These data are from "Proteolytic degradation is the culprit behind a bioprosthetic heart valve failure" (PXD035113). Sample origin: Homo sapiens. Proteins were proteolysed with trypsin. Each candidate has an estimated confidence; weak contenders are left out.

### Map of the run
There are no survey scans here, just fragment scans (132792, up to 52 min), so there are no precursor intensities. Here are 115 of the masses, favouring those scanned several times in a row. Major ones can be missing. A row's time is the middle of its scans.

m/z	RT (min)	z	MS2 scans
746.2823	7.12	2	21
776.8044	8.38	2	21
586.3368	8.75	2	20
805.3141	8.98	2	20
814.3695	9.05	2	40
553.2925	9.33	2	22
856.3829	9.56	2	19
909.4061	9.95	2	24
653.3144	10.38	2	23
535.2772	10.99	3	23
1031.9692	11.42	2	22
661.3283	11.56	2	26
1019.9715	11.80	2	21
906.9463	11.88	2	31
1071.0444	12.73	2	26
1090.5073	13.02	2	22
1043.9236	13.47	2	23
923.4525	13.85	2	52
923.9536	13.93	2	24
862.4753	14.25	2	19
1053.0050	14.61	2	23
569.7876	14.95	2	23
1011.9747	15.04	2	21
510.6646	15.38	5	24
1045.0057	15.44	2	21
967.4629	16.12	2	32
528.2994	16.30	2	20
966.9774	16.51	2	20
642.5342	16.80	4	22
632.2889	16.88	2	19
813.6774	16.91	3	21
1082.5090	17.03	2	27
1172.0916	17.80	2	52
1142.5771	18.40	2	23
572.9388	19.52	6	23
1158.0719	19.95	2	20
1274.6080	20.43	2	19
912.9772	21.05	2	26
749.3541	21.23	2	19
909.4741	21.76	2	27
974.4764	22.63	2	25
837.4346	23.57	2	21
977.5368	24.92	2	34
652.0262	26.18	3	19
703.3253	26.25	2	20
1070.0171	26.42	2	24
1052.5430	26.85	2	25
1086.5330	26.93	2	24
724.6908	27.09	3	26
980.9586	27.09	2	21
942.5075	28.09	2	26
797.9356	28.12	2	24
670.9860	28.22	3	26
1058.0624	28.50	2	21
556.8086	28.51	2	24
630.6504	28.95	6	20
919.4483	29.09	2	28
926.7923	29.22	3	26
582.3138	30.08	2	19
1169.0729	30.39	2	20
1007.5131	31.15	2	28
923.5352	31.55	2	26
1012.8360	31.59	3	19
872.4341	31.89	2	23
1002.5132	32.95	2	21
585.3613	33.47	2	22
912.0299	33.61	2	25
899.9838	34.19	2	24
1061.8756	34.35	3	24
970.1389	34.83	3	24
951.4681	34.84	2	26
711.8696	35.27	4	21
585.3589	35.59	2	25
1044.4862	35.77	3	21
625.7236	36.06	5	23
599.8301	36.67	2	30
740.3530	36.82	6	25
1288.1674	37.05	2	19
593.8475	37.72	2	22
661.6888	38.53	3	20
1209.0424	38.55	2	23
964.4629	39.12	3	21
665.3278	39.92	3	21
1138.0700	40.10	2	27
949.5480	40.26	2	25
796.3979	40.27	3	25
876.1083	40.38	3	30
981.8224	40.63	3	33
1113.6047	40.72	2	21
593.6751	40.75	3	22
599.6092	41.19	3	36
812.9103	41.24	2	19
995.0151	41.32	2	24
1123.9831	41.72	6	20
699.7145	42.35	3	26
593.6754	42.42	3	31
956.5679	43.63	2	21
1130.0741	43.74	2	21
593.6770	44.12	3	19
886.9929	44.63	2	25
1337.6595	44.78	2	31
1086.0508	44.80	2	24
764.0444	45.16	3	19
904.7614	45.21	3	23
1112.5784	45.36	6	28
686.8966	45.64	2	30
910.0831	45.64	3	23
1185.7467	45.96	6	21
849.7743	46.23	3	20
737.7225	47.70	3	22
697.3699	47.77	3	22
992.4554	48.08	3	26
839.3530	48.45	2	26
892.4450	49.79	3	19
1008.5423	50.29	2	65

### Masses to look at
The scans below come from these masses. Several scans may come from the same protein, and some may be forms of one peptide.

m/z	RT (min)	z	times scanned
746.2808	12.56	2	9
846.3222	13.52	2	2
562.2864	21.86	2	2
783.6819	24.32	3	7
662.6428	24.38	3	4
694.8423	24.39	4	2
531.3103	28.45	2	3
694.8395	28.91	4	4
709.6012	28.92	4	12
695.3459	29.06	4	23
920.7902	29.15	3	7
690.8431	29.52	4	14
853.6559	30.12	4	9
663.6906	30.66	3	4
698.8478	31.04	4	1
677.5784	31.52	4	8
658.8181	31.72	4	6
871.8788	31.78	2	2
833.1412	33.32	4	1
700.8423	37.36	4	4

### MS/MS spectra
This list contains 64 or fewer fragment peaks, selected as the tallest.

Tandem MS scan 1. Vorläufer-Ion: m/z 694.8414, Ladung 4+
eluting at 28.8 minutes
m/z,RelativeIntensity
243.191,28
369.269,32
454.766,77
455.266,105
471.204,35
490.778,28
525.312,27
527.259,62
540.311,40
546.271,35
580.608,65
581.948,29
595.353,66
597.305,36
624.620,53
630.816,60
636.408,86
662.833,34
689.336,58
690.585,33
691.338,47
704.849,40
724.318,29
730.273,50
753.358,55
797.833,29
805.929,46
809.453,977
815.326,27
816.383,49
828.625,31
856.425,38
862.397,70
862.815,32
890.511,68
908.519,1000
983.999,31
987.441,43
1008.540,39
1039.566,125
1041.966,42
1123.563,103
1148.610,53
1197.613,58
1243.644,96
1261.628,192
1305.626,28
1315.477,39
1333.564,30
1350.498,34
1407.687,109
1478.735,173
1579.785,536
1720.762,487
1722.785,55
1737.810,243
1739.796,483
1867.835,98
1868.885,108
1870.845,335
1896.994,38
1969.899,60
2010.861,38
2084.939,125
Match: LVRPEVDVM(+15.99)C(+57.02)T(-18.01)AFHDNEETFLKK
How sure: fairly confident
Protein: Albumin (ALB, P02768)
Fragment ions: 636.408 = y5, 1008.540 = y8, 1123.563 = y9, 630.816 = y10^2, 1407.687 = y11, 1478.735 = y12, 1041.966 = y17^2, 595.353 = b5, 809.453 = b7, 908.519 = b8, 454.766 = b8^2, 890.511 = b8-H2O, 690.585 = parent-NH3^4

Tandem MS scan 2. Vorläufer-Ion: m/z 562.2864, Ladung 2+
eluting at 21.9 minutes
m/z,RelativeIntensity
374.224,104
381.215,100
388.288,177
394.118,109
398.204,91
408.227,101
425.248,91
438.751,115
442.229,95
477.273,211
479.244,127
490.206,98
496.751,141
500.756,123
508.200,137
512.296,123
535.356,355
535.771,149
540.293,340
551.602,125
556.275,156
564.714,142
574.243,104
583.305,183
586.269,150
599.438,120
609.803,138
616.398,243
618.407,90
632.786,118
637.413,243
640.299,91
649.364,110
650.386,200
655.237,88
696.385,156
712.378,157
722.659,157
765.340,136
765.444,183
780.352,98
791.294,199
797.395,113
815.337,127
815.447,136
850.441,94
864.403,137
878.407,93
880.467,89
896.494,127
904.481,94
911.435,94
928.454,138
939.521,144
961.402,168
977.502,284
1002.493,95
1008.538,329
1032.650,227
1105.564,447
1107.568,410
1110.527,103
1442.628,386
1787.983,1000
Match: DNEETFLKK
How sure: tentative
Protein: Albumin (ALB, P02768), if the peptide is right
Fragment ions: 388.288 = y3, 535.356 = y4, 765.444 = y6, 1008.538 = y8, 618.407 = y5-H2O, 374.224 = y6-H2O^2, 438.751 = y7-H2O^2

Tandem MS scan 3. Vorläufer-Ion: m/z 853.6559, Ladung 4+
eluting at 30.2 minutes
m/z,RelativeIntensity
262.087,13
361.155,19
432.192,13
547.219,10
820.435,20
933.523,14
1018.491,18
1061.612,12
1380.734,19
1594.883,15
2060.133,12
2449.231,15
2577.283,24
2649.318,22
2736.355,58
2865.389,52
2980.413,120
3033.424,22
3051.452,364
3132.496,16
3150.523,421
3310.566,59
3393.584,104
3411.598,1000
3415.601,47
Match: TC(+57.02)VADESAENC(+57.02)DKSLHTLFGDKLC(+57.02)TVATLR
How sure: fairly confident
Protein: Albumin (ALB, P02768)
Fragment ions: 820.435 = y7, 933.523 = y8, 1061.612 = y9, 1380.734 = y12, 2060.133 = y18, 2449.231 = y21, 2649.318 = y23, 2736.355 = y24, 2865.389 = y25, 2980.413 = y26, 3051.452 = y27, 3150.523 = y28, 3310.566 = y29, 262.087 = b2, 361.155 = b3, 432.192 = b4, 547.219 = b5, 3033.424 = y27-H2O, 3132.496 = y28-H2O, 3411.598 = parent

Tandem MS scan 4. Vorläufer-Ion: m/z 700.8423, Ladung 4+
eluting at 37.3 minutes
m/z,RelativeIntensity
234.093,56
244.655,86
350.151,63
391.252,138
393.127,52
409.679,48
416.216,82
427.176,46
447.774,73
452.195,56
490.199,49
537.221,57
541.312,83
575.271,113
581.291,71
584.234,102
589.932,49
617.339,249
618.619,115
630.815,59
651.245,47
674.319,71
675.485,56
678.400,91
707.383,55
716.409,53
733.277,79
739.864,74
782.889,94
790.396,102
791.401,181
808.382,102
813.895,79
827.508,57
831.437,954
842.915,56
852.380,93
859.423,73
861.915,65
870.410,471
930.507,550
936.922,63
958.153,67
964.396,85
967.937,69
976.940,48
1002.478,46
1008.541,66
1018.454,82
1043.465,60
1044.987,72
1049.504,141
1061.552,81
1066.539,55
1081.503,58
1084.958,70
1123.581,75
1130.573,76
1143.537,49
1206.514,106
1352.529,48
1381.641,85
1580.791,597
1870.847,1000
Against scan 1, this peptide measures about 24.00 Da heavier. Shared peaks include scan 1's y8, y9 and y10^2.
Match: LVRPEVDVMC(+57.02)TAFHDNEETFLKK + a sodium ion in place of a proton (+21.982 Da) (site open)
How sure: fairly confident
Protein: Albumin (ALB, P02768)
Fragment ions: 1008.541 = y8, 1123.581 = y9, 630.815 = y10^2, 739.864 = y12^2, 790.396 = y13^2, 870.410 = y14^2, 1870.847 = y15, 617.339 = b5, 716.409 = b6, 831.437 = b7, 416.216 = b7^2, 930.507 = b8, 1061.552 = b9, 1018.454 = b17^2, 976.940 = y16-NH3^2, 393.127 = MC(+57.02)T internal

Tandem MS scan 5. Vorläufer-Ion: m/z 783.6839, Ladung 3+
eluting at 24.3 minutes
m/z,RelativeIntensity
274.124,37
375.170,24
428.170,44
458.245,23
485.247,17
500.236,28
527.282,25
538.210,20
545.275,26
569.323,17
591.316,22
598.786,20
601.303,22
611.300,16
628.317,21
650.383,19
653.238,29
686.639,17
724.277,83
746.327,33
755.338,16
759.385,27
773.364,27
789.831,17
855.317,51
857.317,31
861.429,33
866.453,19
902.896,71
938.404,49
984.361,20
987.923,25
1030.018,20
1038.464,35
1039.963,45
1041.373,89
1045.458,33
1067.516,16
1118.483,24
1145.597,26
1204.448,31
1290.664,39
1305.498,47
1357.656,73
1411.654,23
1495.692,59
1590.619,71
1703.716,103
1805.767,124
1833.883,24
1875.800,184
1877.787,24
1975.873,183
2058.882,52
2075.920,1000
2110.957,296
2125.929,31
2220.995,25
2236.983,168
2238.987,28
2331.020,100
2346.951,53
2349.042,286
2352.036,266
Match: LC(+57.02)TVATLRETYGEMADC(+57.02)C(+57.02)AK
How sure: confident
Protein: Albumin (ALB, P02768)
Fragment ions: 538.210 = y4, 653.238 = y5, 724.277 = y6, 855.317 = y7, 984.361 = y8, 1041.373 = y9, 1204.448 = y10, 1305.498 = y11, 1590.619 = y13, 1703.716 = y14, 902.896 = y15^2, 1875.800 = y16, 938.404 = y16^2, 2075.920 = y18, 1038.464 = y18^2, 1118.483 = y19^2, 274.124 = b2, 375.170 = b3, 545.275 = b5, 1145.597 = b10, 2058.882 = y18-NH3, 628.317 = b6-H2O, 1290.664 = b11-H2O, 2349.042 = parent

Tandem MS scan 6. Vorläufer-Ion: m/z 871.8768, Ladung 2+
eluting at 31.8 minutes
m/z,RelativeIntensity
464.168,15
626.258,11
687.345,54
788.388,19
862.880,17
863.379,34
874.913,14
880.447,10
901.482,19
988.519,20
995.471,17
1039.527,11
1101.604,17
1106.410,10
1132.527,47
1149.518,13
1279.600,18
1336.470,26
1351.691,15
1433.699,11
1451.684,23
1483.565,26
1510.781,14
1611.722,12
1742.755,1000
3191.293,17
Match: MC(+57.02)TAFHDNEETFLK
How sure: confident
Protein: Albumin (ALB, P02768)
Fragment ions: 880.447 = y7, 995.471 = y8, 1132.527 = y9, 1279.600 = y10, 1451.684 = y12, 1611.722 = y13, 464.168 = b4, 1106.410 = b9, 1483.565 = b12, 862.880 = parent-H2O^2, 863.379 = parent-NH3^2, 1742.755 = parent

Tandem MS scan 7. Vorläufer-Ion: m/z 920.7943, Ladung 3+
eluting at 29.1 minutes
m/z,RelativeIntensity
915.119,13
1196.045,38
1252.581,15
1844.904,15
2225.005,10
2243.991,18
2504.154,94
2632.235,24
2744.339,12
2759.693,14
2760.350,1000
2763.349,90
Match: unassigned

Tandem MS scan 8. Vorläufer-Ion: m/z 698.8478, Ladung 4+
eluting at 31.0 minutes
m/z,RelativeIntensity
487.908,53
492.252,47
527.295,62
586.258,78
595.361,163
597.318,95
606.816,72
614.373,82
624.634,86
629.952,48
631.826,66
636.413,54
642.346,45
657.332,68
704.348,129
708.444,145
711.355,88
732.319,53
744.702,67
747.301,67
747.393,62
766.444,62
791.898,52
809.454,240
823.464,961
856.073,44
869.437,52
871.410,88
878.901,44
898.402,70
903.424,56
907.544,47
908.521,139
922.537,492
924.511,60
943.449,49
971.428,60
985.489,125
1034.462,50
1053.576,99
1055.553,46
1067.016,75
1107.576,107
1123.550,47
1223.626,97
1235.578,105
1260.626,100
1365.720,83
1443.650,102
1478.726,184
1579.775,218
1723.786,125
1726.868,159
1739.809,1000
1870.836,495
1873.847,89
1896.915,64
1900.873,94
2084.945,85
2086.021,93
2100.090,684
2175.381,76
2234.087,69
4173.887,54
Match: LVRPE(+14.02)VDVMC(+57.02)TAFHDNEETFLKK
How sure: doubtful
Alternative assignments: LVR(+14.02)PEVDVMC(+57.02)TAFHDNEETFLKK - doubtful
Positional isomers that this scan does not fully resolve.
Protein: Albumin (ALB, P02768), if the peptide is right
Fragment ions (first sequence): 636.413 = y5, 1123.550 = y9, 1260.626 = y10, 704.348 = y11^2, 1478.726 = y12, 1579.775 = y13, 1739.809 = y14, 1870.836 = y15, 2084.945 = y17, 708.444 = b6, 823.464 = b7, 922.537 = b8, 1053.576 = b9, 527.295 = b9^2, 1034.462 = y17-NH3^2

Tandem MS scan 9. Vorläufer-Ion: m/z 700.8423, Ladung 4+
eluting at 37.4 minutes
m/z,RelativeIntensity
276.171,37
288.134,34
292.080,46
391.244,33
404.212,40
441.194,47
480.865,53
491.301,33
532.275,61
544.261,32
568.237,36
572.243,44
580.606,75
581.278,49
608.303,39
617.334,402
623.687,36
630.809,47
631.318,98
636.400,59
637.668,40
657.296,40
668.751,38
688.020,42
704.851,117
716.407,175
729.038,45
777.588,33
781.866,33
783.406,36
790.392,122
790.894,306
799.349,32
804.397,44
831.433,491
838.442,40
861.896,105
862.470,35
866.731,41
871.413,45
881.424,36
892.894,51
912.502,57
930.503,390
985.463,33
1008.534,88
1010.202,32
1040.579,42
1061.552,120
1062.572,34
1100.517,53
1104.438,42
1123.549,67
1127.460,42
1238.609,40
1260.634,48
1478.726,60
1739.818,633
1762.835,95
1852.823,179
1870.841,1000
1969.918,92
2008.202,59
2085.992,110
Same precursor as scan 4 and at about the same time. The peaks in common include scan 4's b6, b7, b8, b9, y8, y10^2, y13^2 and y15.
Match: LVRPEVDVMC(+57.02)TAFHDNEETFLKK, carrying a sodium ion in place of a proton (+21.982 Da) at an undetermined site
How sure: fairly confident
Protein: Albumin (ALB, P02768)
Fragment ions: 636.400 = y5, 1008.534 = y8, 1123.549 = y9, 1260.634 = y10, 630.809 = y10^2, 1478.726 = y12, 790.392 = y13^2, 1739.818 = y14, 580.606 = y14^3, 1870.841 = y15, 1969.918 = y16, 985.463 = y16^2, 617.334 = b5, 716.407 = b6, 831.433 = b7, 930.503 = b8, 1061.552 = b9, 781.866 = y13-NH3^2, 861.896 = y14-NH3^2, 1852.823 = y15-H2O, 912.502 = b8-H2O, 292.080 = MC(+57.02) internal

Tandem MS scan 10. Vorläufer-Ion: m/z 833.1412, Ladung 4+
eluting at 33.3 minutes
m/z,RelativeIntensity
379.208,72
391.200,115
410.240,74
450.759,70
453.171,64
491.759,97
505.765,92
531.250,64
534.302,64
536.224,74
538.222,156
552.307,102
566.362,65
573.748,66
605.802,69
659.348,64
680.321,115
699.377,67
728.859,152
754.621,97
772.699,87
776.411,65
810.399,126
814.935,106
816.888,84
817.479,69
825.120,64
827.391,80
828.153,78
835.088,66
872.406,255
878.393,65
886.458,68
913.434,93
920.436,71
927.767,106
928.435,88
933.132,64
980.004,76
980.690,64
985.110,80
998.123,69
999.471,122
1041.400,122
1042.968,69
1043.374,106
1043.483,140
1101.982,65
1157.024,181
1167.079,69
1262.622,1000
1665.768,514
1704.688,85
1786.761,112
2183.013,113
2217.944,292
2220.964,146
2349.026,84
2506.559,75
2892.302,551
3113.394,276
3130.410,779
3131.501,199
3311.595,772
Match: unassigned

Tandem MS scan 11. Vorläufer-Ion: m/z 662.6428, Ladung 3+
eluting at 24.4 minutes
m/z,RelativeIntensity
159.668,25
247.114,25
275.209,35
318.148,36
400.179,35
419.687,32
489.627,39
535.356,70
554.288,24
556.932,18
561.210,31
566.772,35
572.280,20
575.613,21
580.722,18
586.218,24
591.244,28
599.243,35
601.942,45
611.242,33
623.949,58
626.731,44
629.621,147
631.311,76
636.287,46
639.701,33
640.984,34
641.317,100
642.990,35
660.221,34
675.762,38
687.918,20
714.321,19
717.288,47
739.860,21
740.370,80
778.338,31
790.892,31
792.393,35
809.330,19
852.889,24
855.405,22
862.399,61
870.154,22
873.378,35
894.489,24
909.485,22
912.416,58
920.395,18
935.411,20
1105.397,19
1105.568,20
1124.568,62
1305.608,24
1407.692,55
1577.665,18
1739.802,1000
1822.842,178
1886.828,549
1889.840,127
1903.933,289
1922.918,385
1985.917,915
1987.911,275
Against scan 4, this peptide measures about 814.43 Da lighter. Recurring here: that scan's y12^2. Shifted by that mass, divided by the ion's charge: that scan's b9 to 247.114 (b2 here), b17^2 to 611.242 (b10^2 here).
Match: VM(+15.99)C(+57.02)TAFHDNEETFLKK
How sure: confident
Protein: Albumin (ALB, P02768)
Fragment ions: 275.209 = y2, 535.356 = y4, 894.489 = y7, 1407.692 = y11, 739.860 = y12^2, 1739.802 = y14, 1886.828 = y15, 629.621 = y15^3, 247.114 = b2, 611.242 = b10^2, 675.762 = b11^2, 920.395 = b15^2, 1105.568 = y9-H2O, 1822.842 = y15-CH4SO, 935.411 = y15-NH3^2, 561.210 = b5-H2O, 717.288 = b12-H2O^2, 1985.917 = parent

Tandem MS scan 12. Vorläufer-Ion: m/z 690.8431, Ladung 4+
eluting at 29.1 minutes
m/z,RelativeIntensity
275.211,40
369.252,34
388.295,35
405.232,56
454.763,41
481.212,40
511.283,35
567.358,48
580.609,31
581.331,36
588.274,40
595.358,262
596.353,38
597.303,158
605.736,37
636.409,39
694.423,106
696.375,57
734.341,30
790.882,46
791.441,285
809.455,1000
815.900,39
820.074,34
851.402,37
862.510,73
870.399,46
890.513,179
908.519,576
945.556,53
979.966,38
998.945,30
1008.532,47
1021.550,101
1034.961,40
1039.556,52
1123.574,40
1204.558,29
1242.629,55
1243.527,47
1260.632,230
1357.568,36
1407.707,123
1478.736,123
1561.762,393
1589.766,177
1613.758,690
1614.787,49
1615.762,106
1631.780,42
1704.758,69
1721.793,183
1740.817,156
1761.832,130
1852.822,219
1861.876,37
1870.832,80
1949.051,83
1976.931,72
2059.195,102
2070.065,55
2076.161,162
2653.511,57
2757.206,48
Match: unassigned

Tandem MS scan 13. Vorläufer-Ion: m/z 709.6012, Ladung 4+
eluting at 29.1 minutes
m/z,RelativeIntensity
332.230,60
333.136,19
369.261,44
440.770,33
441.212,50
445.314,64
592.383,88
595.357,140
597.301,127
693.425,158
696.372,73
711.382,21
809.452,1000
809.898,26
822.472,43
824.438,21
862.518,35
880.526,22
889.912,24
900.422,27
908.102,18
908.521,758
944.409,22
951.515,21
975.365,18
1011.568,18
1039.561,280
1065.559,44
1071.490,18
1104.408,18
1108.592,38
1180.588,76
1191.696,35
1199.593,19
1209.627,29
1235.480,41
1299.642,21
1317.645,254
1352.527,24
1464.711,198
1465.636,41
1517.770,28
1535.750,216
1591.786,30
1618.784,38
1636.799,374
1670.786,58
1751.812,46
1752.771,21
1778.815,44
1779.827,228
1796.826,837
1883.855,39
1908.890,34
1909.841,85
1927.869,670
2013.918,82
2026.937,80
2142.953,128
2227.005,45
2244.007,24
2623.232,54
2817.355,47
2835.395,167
Against scan 1, this peptide measures about 59.04 Da heavier. Shared peaks include scan 1's b5, b7 and b8. Moved by the same mass, divided by the ion's charge: that scan's y17^2 to 1071.490.
Match: LVRPEVDVMC(+57.02)TAFHDNEETFLK(+57.02)K
How sure: leaning
Alternative assignments: LVRPEVDVMC(+57.02)TAFHDNEETFLKK(+57.02) - doubtful
Positional isomers that this scan does not fully resolve.
Protein: Albumin (ALB, P02768), if the peptide is right
Fragment ions (first sequence): 332.230 = y2, 445.314 = y3, 592.383 = y4, 693.425 = y5, 822.472 = y6, 951.515 = y7, 1065.559 = y8, 1180.588 = y9, 1317.645 = y10, 1464.711 = y11, 1535.750 = y12, 1636.799 = y13, 1796.826 = y14, 1927.869 = y15, 2026.937 = y16, 1071.490 = y17^2, 2623.232 = y21, 908.102 = y22^3, 369.261 = b3, 595.357 = b5, 809.452 = b7, 908.521 = b8, 1039.561 = b9, 1199.593 = b10, 2013.918 = b17, 2142.953 = b18, 2244.007 = b19, 1299.642 = y10-H2O, 1618.784 = y13-H2O, 809.898 = y13-H2O^2, 1778.815 = y14-H2O, 889.912 = y14-H2O^2, 880.526 = a8, 1011.568 = a9, 2835.395 = parent

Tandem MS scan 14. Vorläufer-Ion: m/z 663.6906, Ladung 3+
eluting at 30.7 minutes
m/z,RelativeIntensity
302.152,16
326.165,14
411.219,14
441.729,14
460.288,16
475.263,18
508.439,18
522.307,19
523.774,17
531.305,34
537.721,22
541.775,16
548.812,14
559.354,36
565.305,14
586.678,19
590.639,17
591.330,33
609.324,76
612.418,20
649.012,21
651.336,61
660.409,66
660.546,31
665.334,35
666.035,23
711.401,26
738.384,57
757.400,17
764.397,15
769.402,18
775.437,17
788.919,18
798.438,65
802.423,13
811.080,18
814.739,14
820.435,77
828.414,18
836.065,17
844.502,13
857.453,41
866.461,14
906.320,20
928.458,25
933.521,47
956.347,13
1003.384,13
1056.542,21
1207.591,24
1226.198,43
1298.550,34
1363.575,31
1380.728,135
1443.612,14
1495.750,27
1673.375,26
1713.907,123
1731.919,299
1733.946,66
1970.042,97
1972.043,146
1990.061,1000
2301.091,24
Relative to scan 3, the neutral mass is about 1422.54 Da lighter. The peaks in common include scan 3's y7, y8 and y12.
Match: (+57.02)-SLHTLFGDKLC(+57.02)TVATLR
How sure: leaning
Protein: Albumin (ALB, P02768), if the peptide is right
Fragment ions: 460.288 = y4, 559.354 = y5, 660.409 = y6, 820.435 = y7, 933.521 = y8, 531.305 = y9^2, 1380.728 = y12, 1731.919 = y15, 866.461 = y15^2, 609.324 = b5, 928.458 = b8, 1056.542 = b9, 665.334 = b11^2, 802.423 = y7-H2O, 522.307 = y9-H2O^2, 788.919 = y14-H2O^2, 1713.907 = y15-H2O, 857.453 = y15-H2O^2, 591.330 = b5-H2O, 738.384 = b6-H2O

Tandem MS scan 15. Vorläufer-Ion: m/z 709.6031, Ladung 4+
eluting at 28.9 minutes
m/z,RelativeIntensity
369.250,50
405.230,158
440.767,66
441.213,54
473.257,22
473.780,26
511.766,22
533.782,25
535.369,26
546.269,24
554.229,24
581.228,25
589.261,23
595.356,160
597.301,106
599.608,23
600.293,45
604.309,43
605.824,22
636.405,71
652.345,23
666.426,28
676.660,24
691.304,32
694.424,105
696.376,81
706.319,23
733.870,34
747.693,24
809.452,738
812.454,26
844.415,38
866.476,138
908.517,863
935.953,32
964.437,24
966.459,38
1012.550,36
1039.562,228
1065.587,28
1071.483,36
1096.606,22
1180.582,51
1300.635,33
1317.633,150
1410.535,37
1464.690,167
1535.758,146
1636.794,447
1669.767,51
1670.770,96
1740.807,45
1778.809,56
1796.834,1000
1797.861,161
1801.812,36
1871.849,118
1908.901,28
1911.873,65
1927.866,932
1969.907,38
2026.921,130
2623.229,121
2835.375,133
Match: LVRPEVDVMC(+57.02)TAFHDNEE(+57.02)TFLKK
How sure: doubtful
Alternative assignments: LVRPEVDVMC(+57.02)TAFHDNE(+57.02)ETFLKK - doubtful; LVRPEVDVMC(+57.02)TAFHD(+57.02)NEETFLKK - doubtful
Positional isomers that this scan does not fully resolve.
Protein: Albumin (ALB, P02768), if the peptide is right
Fragment ions (first sequence): 636.405 = y5, 1180.582 = y9, 1317.633 = y10, 1464.690 = y11, 1535.758 = y12, 1636.794 = y13, 546.269 = y13^3, 1796.834 = y14, 599.608 = y14^3, 1927.866 = y15, 964.437 = y15^2, 2026.921 = y16, 1071.483 = y17^2, 747.693 = y18^3, 2623.229 = y21, 595.356 = b5, 694.424 = b6, 809.452 = b7, 405.230 = b7^2, 908.517 = b8, 1039.562 = b9, 600.293 = b10^2, 1300.635 = b11, 1778.809 = y14-H2O, 511.766 = b9-NH3^2, 666.426 = a6, 2835.375 = parent

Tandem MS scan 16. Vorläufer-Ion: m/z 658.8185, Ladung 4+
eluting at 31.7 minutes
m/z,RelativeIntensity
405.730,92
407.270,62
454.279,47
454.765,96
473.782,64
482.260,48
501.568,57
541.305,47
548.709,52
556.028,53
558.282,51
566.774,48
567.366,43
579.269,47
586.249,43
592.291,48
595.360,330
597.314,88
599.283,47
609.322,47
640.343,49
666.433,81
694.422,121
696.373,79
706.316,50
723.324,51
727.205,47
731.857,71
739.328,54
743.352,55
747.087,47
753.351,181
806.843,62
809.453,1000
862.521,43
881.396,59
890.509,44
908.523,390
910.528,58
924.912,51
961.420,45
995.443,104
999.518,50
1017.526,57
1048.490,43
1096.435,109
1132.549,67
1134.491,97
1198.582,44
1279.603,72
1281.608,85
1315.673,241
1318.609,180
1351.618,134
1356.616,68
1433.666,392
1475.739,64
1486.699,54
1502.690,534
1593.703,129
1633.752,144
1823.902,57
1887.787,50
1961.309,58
Match: LVRPEVDVMC(+57.02)T(-18.01)AFHDNEETFLK
How sure: doubtful
Protein: Albumin (ALB, P02768), if the peptide is right
Fragment ions: 407.270 = y3, 1132.549 = y9, 566.774 = y9^2, 1279.603 = y10, 1433.666 = y12, 1593.703 = y13, 595.360 = b5, 694.422 = b6, 809.453 = b7, 908.523 = b8, 454.765 = b8^2, 961.420 = y16-NH3^2, 890.509 = b8-H2O, 567.366 = a5, 666.433 = a6

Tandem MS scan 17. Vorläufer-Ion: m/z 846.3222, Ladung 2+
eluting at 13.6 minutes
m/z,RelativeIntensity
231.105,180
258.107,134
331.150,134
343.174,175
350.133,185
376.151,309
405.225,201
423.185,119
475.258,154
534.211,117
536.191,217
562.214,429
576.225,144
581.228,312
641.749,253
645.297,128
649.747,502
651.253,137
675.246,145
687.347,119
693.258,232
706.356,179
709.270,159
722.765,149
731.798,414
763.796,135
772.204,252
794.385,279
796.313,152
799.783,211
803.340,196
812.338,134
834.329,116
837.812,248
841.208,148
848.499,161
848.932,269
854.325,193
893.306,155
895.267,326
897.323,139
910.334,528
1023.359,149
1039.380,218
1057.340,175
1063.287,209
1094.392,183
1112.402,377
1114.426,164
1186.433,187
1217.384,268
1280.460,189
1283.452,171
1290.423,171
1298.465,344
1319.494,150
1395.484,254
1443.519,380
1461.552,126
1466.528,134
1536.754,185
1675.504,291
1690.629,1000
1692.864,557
Match: ETYGEMADC(+57.02)C(+57.02)AKQE
How sure: confident
Protein: Albumin (ALB, P02768)
Fragment ions: 475.258 = y4, 910.334 = y7, 1112.402 = y9, 1298.465 = y11, 649.747 = y11^2, 1461.552 = y12, 897.323 = b8, 1057.340 = b9, 1217.384 = b10, 258.107 = y2-H2O, 893.306 = y7-NH3, 1094.392 = y9-H2O, 1280.460 = y11-H2O, 1443.519 = y12-H2O, 722.765 = y12-NH3^2, 376.151 = b3-H2O, 562.214 = b5-H2O, 693.258 = b6-H2O, 763.796 = b13-H2O^2, 837.812 = parent-NH3^2, 350.133 = YGE internal

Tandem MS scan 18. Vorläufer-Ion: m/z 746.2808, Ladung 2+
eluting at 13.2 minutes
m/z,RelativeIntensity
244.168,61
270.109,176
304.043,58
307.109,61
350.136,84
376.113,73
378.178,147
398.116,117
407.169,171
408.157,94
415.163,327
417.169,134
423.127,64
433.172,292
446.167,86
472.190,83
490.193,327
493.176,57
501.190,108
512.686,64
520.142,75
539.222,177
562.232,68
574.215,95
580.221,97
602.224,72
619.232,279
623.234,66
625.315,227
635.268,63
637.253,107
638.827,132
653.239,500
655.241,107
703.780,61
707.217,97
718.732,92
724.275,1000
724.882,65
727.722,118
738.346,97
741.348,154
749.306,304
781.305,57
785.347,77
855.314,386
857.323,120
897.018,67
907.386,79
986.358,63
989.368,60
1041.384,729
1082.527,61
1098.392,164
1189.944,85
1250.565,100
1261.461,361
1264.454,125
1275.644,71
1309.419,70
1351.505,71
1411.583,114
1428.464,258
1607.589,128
Match: (+57.02)-ETYGEMADC(+57.02)C(+57.02)AK
How sure: tentative
Alternative assignments: E(+57.02)TYGEMADC(+57.02)C(+57.02)AK - doubtful
Positional isomers that this scan does not fully resolve.
Protein: Albumin (ALB, P02768), if the peptide is right
Fragment ions (first sequence): 378.178 = y3, 653.239 = y5, 724.275 = y6, 855.314 = y7, 1041.384 = y9, 637.253 = b5, 512.686 = y9-NH3^2, 270.109 = b2-H2O, 433.172 = b3-H2O, 490.193 = b4-H2O, 619.232 = b5-H2O, 350.136 = YGE internal

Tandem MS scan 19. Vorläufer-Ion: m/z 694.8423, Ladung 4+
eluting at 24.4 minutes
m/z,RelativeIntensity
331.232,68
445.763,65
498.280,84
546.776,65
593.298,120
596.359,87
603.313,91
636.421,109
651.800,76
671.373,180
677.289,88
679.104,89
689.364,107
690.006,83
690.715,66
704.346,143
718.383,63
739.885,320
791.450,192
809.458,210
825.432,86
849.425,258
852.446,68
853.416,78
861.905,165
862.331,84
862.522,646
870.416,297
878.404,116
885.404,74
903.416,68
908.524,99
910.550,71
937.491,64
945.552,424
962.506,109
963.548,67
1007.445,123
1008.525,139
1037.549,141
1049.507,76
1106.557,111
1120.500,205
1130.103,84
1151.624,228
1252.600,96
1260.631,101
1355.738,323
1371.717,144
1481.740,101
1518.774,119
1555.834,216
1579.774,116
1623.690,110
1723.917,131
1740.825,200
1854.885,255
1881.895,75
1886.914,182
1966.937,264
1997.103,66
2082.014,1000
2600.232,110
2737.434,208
Match: LVRPEVD(-18.01)VM(+15.99)C(+57.02)TAFHDNEETFLKK
How sure: doubtful
Alternative assignments: LVRPE(-18.01)VDVM(+15.99)C(+57.02)TAFHDNEETFLKK - doubtful
Positional isomers that this scan does not fully resolve.
Protein: Albumin (ALB, P02768), if the peptide is right
Fragment ions (first sequence): 636.421 = y5, 1008.525 = y8, 1260.631 = y10, 704.346 = y11^2, 739.885 = y12^2, 1579.774 = y13, 870.416 = y14^2, 791.450 = b7, 445.763 = b8^2, 1037.549 = b9, 1106.557 = y9-NH3, 861.905 = y14-NH3^2

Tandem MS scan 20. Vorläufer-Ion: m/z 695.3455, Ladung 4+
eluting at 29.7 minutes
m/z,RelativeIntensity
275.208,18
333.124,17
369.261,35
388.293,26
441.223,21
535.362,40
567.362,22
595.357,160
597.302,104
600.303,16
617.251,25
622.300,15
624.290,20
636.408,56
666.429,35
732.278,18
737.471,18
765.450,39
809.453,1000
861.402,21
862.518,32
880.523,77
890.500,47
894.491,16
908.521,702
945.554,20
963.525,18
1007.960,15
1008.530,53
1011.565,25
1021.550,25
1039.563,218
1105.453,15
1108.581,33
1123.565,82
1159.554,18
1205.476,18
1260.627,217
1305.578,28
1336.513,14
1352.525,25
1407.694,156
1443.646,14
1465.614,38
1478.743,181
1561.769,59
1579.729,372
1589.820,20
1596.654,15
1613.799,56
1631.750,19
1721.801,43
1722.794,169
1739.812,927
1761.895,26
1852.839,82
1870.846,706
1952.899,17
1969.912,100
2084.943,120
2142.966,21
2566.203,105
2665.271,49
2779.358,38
Compared with scan 4, this peptide measures about 21.99 Da lighter. Shared peaks include scan 4's y8, y9 and y15. Shifted by that mass: that scan's b5 to 595.357, b7 to 809.453, b8 to 908.521, b9 to 1039.563.
Match: LVRPEVDVMC(+57.02)TAFHDNEETFLKK
How sure: confident
Protein: Albumin (ALB, P02768)
Fragment ions: 275.208 = y2, 388.293 = y3, 535.362 = y4, 636.408 = y5, 765.450 = y6, 894.491 = y7, 1008.530 = y8, 1123.565 = y9, 1260.627 = y10, 1407.694 = y11, 1478.743 = y12, 1739.812 = y14, 1870.846 = y15, 624.290 = y15^3, 1969.912 = y16, 2084.943 = y17, 2566.203 = y21, 2665.271 = y22, 369.261 = b3, 595.357 = b5, 809.453 = b7, 908.521 = b8, 1039.563 = b9, 600.303 = b10^2, 2142.966 = b18, 622.300 = y10-NH3^2, 1561.769 = y13-H2O, 1721.801 = y14-H2O, 1722.794 = y14-NH3, 861.402 = y14-H2O^2, 1852.839 = y15-H2O, 1952.899 = y16-NH3, 890.500 = b8-H2O, 1021.550 = b9-H2O, 567.362 = a5, 880.523 = a8, 1011.565 = a9, 333.124 = C(+57.02)TA internal

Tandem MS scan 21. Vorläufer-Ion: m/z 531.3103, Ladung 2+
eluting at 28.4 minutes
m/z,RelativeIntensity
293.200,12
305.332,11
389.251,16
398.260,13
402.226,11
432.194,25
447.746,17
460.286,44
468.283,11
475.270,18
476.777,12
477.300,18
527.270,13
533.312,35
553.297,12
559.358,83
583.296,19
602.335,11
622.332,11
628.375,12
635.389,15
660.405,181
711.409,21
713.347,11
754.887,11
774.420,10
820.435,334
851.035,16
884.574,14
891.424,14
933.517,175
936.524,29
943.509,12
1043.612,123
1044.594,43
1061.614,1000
Match: KLC(+57.02)TVATLR
How sure: confident
Protein: Albumin (ALB, P02768)
Fragment ions: 389.251 = y3, 460.286 = y4, 559.358 = y5, 660.405 = y6, 820.435 = y7, 933.517 = y8, 602.335 = b5, 774.420 = b7, 1061.614 = parent, 432.194 = C(+57.02)TVA internal

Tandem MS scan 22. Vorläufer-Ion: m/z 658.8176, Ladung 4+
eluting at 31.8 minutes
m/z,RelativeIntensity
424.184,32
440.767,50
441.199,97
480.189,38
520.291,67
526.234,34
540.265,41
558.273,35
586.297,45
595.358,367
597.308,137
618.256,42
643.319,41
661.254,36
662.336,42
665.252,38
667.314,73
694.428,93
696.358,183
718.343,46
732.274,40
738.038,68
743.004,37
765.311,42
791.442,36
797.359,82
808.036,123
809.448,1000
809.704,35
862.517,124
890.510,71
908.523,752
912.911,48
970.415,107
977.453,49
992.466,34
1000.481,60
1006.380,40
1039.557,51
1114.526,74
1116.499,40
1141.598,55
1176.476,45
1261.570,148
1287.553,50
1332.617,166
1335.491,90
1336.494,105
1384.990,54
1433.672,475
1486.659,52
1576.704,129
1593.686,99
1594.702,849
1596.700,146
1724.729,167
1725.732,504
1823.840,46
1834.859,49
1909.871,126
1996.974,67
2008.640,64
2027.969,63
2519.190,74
Match: LVRPEVDVMC(+57.02)TAFHDNEET(-18.01)FLK
How sure: doubtful
Alternative assignments: LVRPEVDVMC(+57.02)TAFHD(-18.01)NEETFLK - doubtful; LVRPEVDVMC(+57.02)TAFHDNE(-18.01)ETFLK - doubtful; LVRPEVDVMC(+57.02)TAFHDNEE(-18.01)TFLK - doubtful
Positional isomers that this scan does not fully resolve.
Protein: Albumin (ALB, P02768)
Fragment ions (first sequence): 977.453 = y8, 1114.526 = y9, 1261.570 = y10, 1332.617 = y11, 1433.672 = y12, 1593.686 = y13, 797.359 = y13^2, 1724.729 = y14, 1823.840 = y15, 2519.190 = y21, 595.358 = b5, 694.428 = b6, 809.448 = b7, 908.523 = b8, 1039.557 = b9, 520.291 = b9^2, 1576.704 = y13-NH3, 791.442 = b7-H2O, 890.510 = b8-H2O, 441.199 = PEVD internal, 480.189 = C(+57.02)TAF internal, 540.265 = PEVDV internal

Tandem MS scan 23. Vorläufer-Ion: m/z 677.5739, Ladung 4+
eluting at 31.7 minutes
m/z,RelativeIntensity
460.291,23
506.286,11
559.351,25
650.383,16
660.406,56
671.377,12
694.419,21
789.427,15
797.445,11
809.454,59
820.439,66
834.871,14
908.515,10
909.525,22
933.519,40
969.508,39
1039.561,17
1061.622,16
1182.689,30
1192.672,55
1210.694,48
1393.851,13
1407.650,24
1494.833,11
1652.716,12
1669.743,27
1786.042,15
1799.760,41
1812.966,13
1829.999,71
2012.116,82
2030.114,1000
Match: LVRPEVDVMC(+57.02)TAFH(+57.02)DNEETFLK
How sure: doubtful
Alternative assignments: LVRPEVDVMC(+57.02)TAFHDNE(+57.02)ETFLK - doubtful; LVRPEVDVMC(+57.02)TAFHDNEE(+57.02)TFLK - doubtful; LVRPEVDVMC(+57.02)TAFHD(+57.02)NEETFLK - doubtful
Positional isomers that this scan does not fully resolve.
Protein: Albumin (ALB, P02768), if the peptide is right
Fragment ions (first sequence): 1407.650 = y11, 834.871 = y13^2, 1799.760 = y14, 694.419 = b6, 809.454 = b7, 908.515 = b8, 1039.561 = b9

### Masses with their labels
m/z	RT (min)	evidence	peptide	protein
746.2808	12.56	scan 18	(+57.02)-ETYGEMADC(+57.02)C(+57.02)AK (only a guess)	ALB, if the peptide is right
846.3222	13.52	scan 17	ETYGEMADC(+57.02)C(+57.02)AKQE	ALB
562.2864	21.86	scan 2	DNEETFLKK (uncertain)	ALB, if the peptide is right
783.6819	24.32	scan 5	LC(+57.02)TVATLRETYGEMADC(+57.02)C(+57.02)AK	ALB
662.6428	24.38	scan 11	VM(+15.99)C(+57.02)TAFHDNEETFLKK	ALB
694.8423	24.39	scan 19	LVRPEVD(-18.01)VM(+15.99)C(+57.02)TAFHDNEETFLKK (only a guess)	ALB, if the peptide is right
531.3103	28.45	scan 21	KLC(+57.02)TVATLR	ALB
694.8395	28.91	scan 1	LVRPEVDVM(+15.99)C(+57.02)T(-18.01)AFHDNEETFLKK	ALB
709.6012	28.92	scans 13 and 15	LVRPEVDVMC(+57.02)TAFHDNEETFLK(+57.02)K (uncertain)	ALB, if the peptide is right
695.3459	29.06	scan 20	LVRPEVDVMC(+57.02)TAFHDNEETFLKK	ALB
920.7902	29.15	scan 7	unassigned	-
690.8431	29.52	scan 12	unassigned	-
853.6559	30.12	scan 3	TC(+57.02)VADESAENC(+57.02)DKSLHTLFGDKLC(+57.02)TVATLR	ALB
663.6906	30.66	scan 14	(+57.02)-SLHTLFGDKLC(+57.02)TVATLR (uncertain)	ALB, if the peptide is right
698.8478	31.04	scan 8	LVRPE(+14.02)VDVMC(+57.02)TAFHDNEETFLKK (only a guess)	ALB, if the peptide is right
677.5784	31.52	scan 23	LVRPEVDVMC(+57.02)TAFH(+57.02)DNEETFLK (only a guess)	ALB, if the peptide is right
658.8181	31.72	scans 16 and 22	LVRPEVDVMC(+57.02)T(-18.01)AFHDNEETFLK (only a guess)	ALB, if the peptide is right
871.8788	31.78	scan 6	MC(+57.02)TAFHDNEETFLK	ALB
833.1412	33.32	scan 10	unassigned	-
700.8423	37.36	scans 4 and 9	LVRPEVDVMC(+57.02)TAFHDNEETFLKK with a sodium ion in place of a proton (+21.982 Da); the site is not settled	ALB

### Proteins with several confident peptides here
- Scans 1, 3, 4, 5, 6, 9, 11, 17, 20, 21 and 22: 8 peptides of Albumin (ALB, P02768). These scans cover residues 76-119 and 139-161 of its 609 residues. Scans 2, 8, 13, 14, 15, 16, 18, 19 and 23 may belong here too.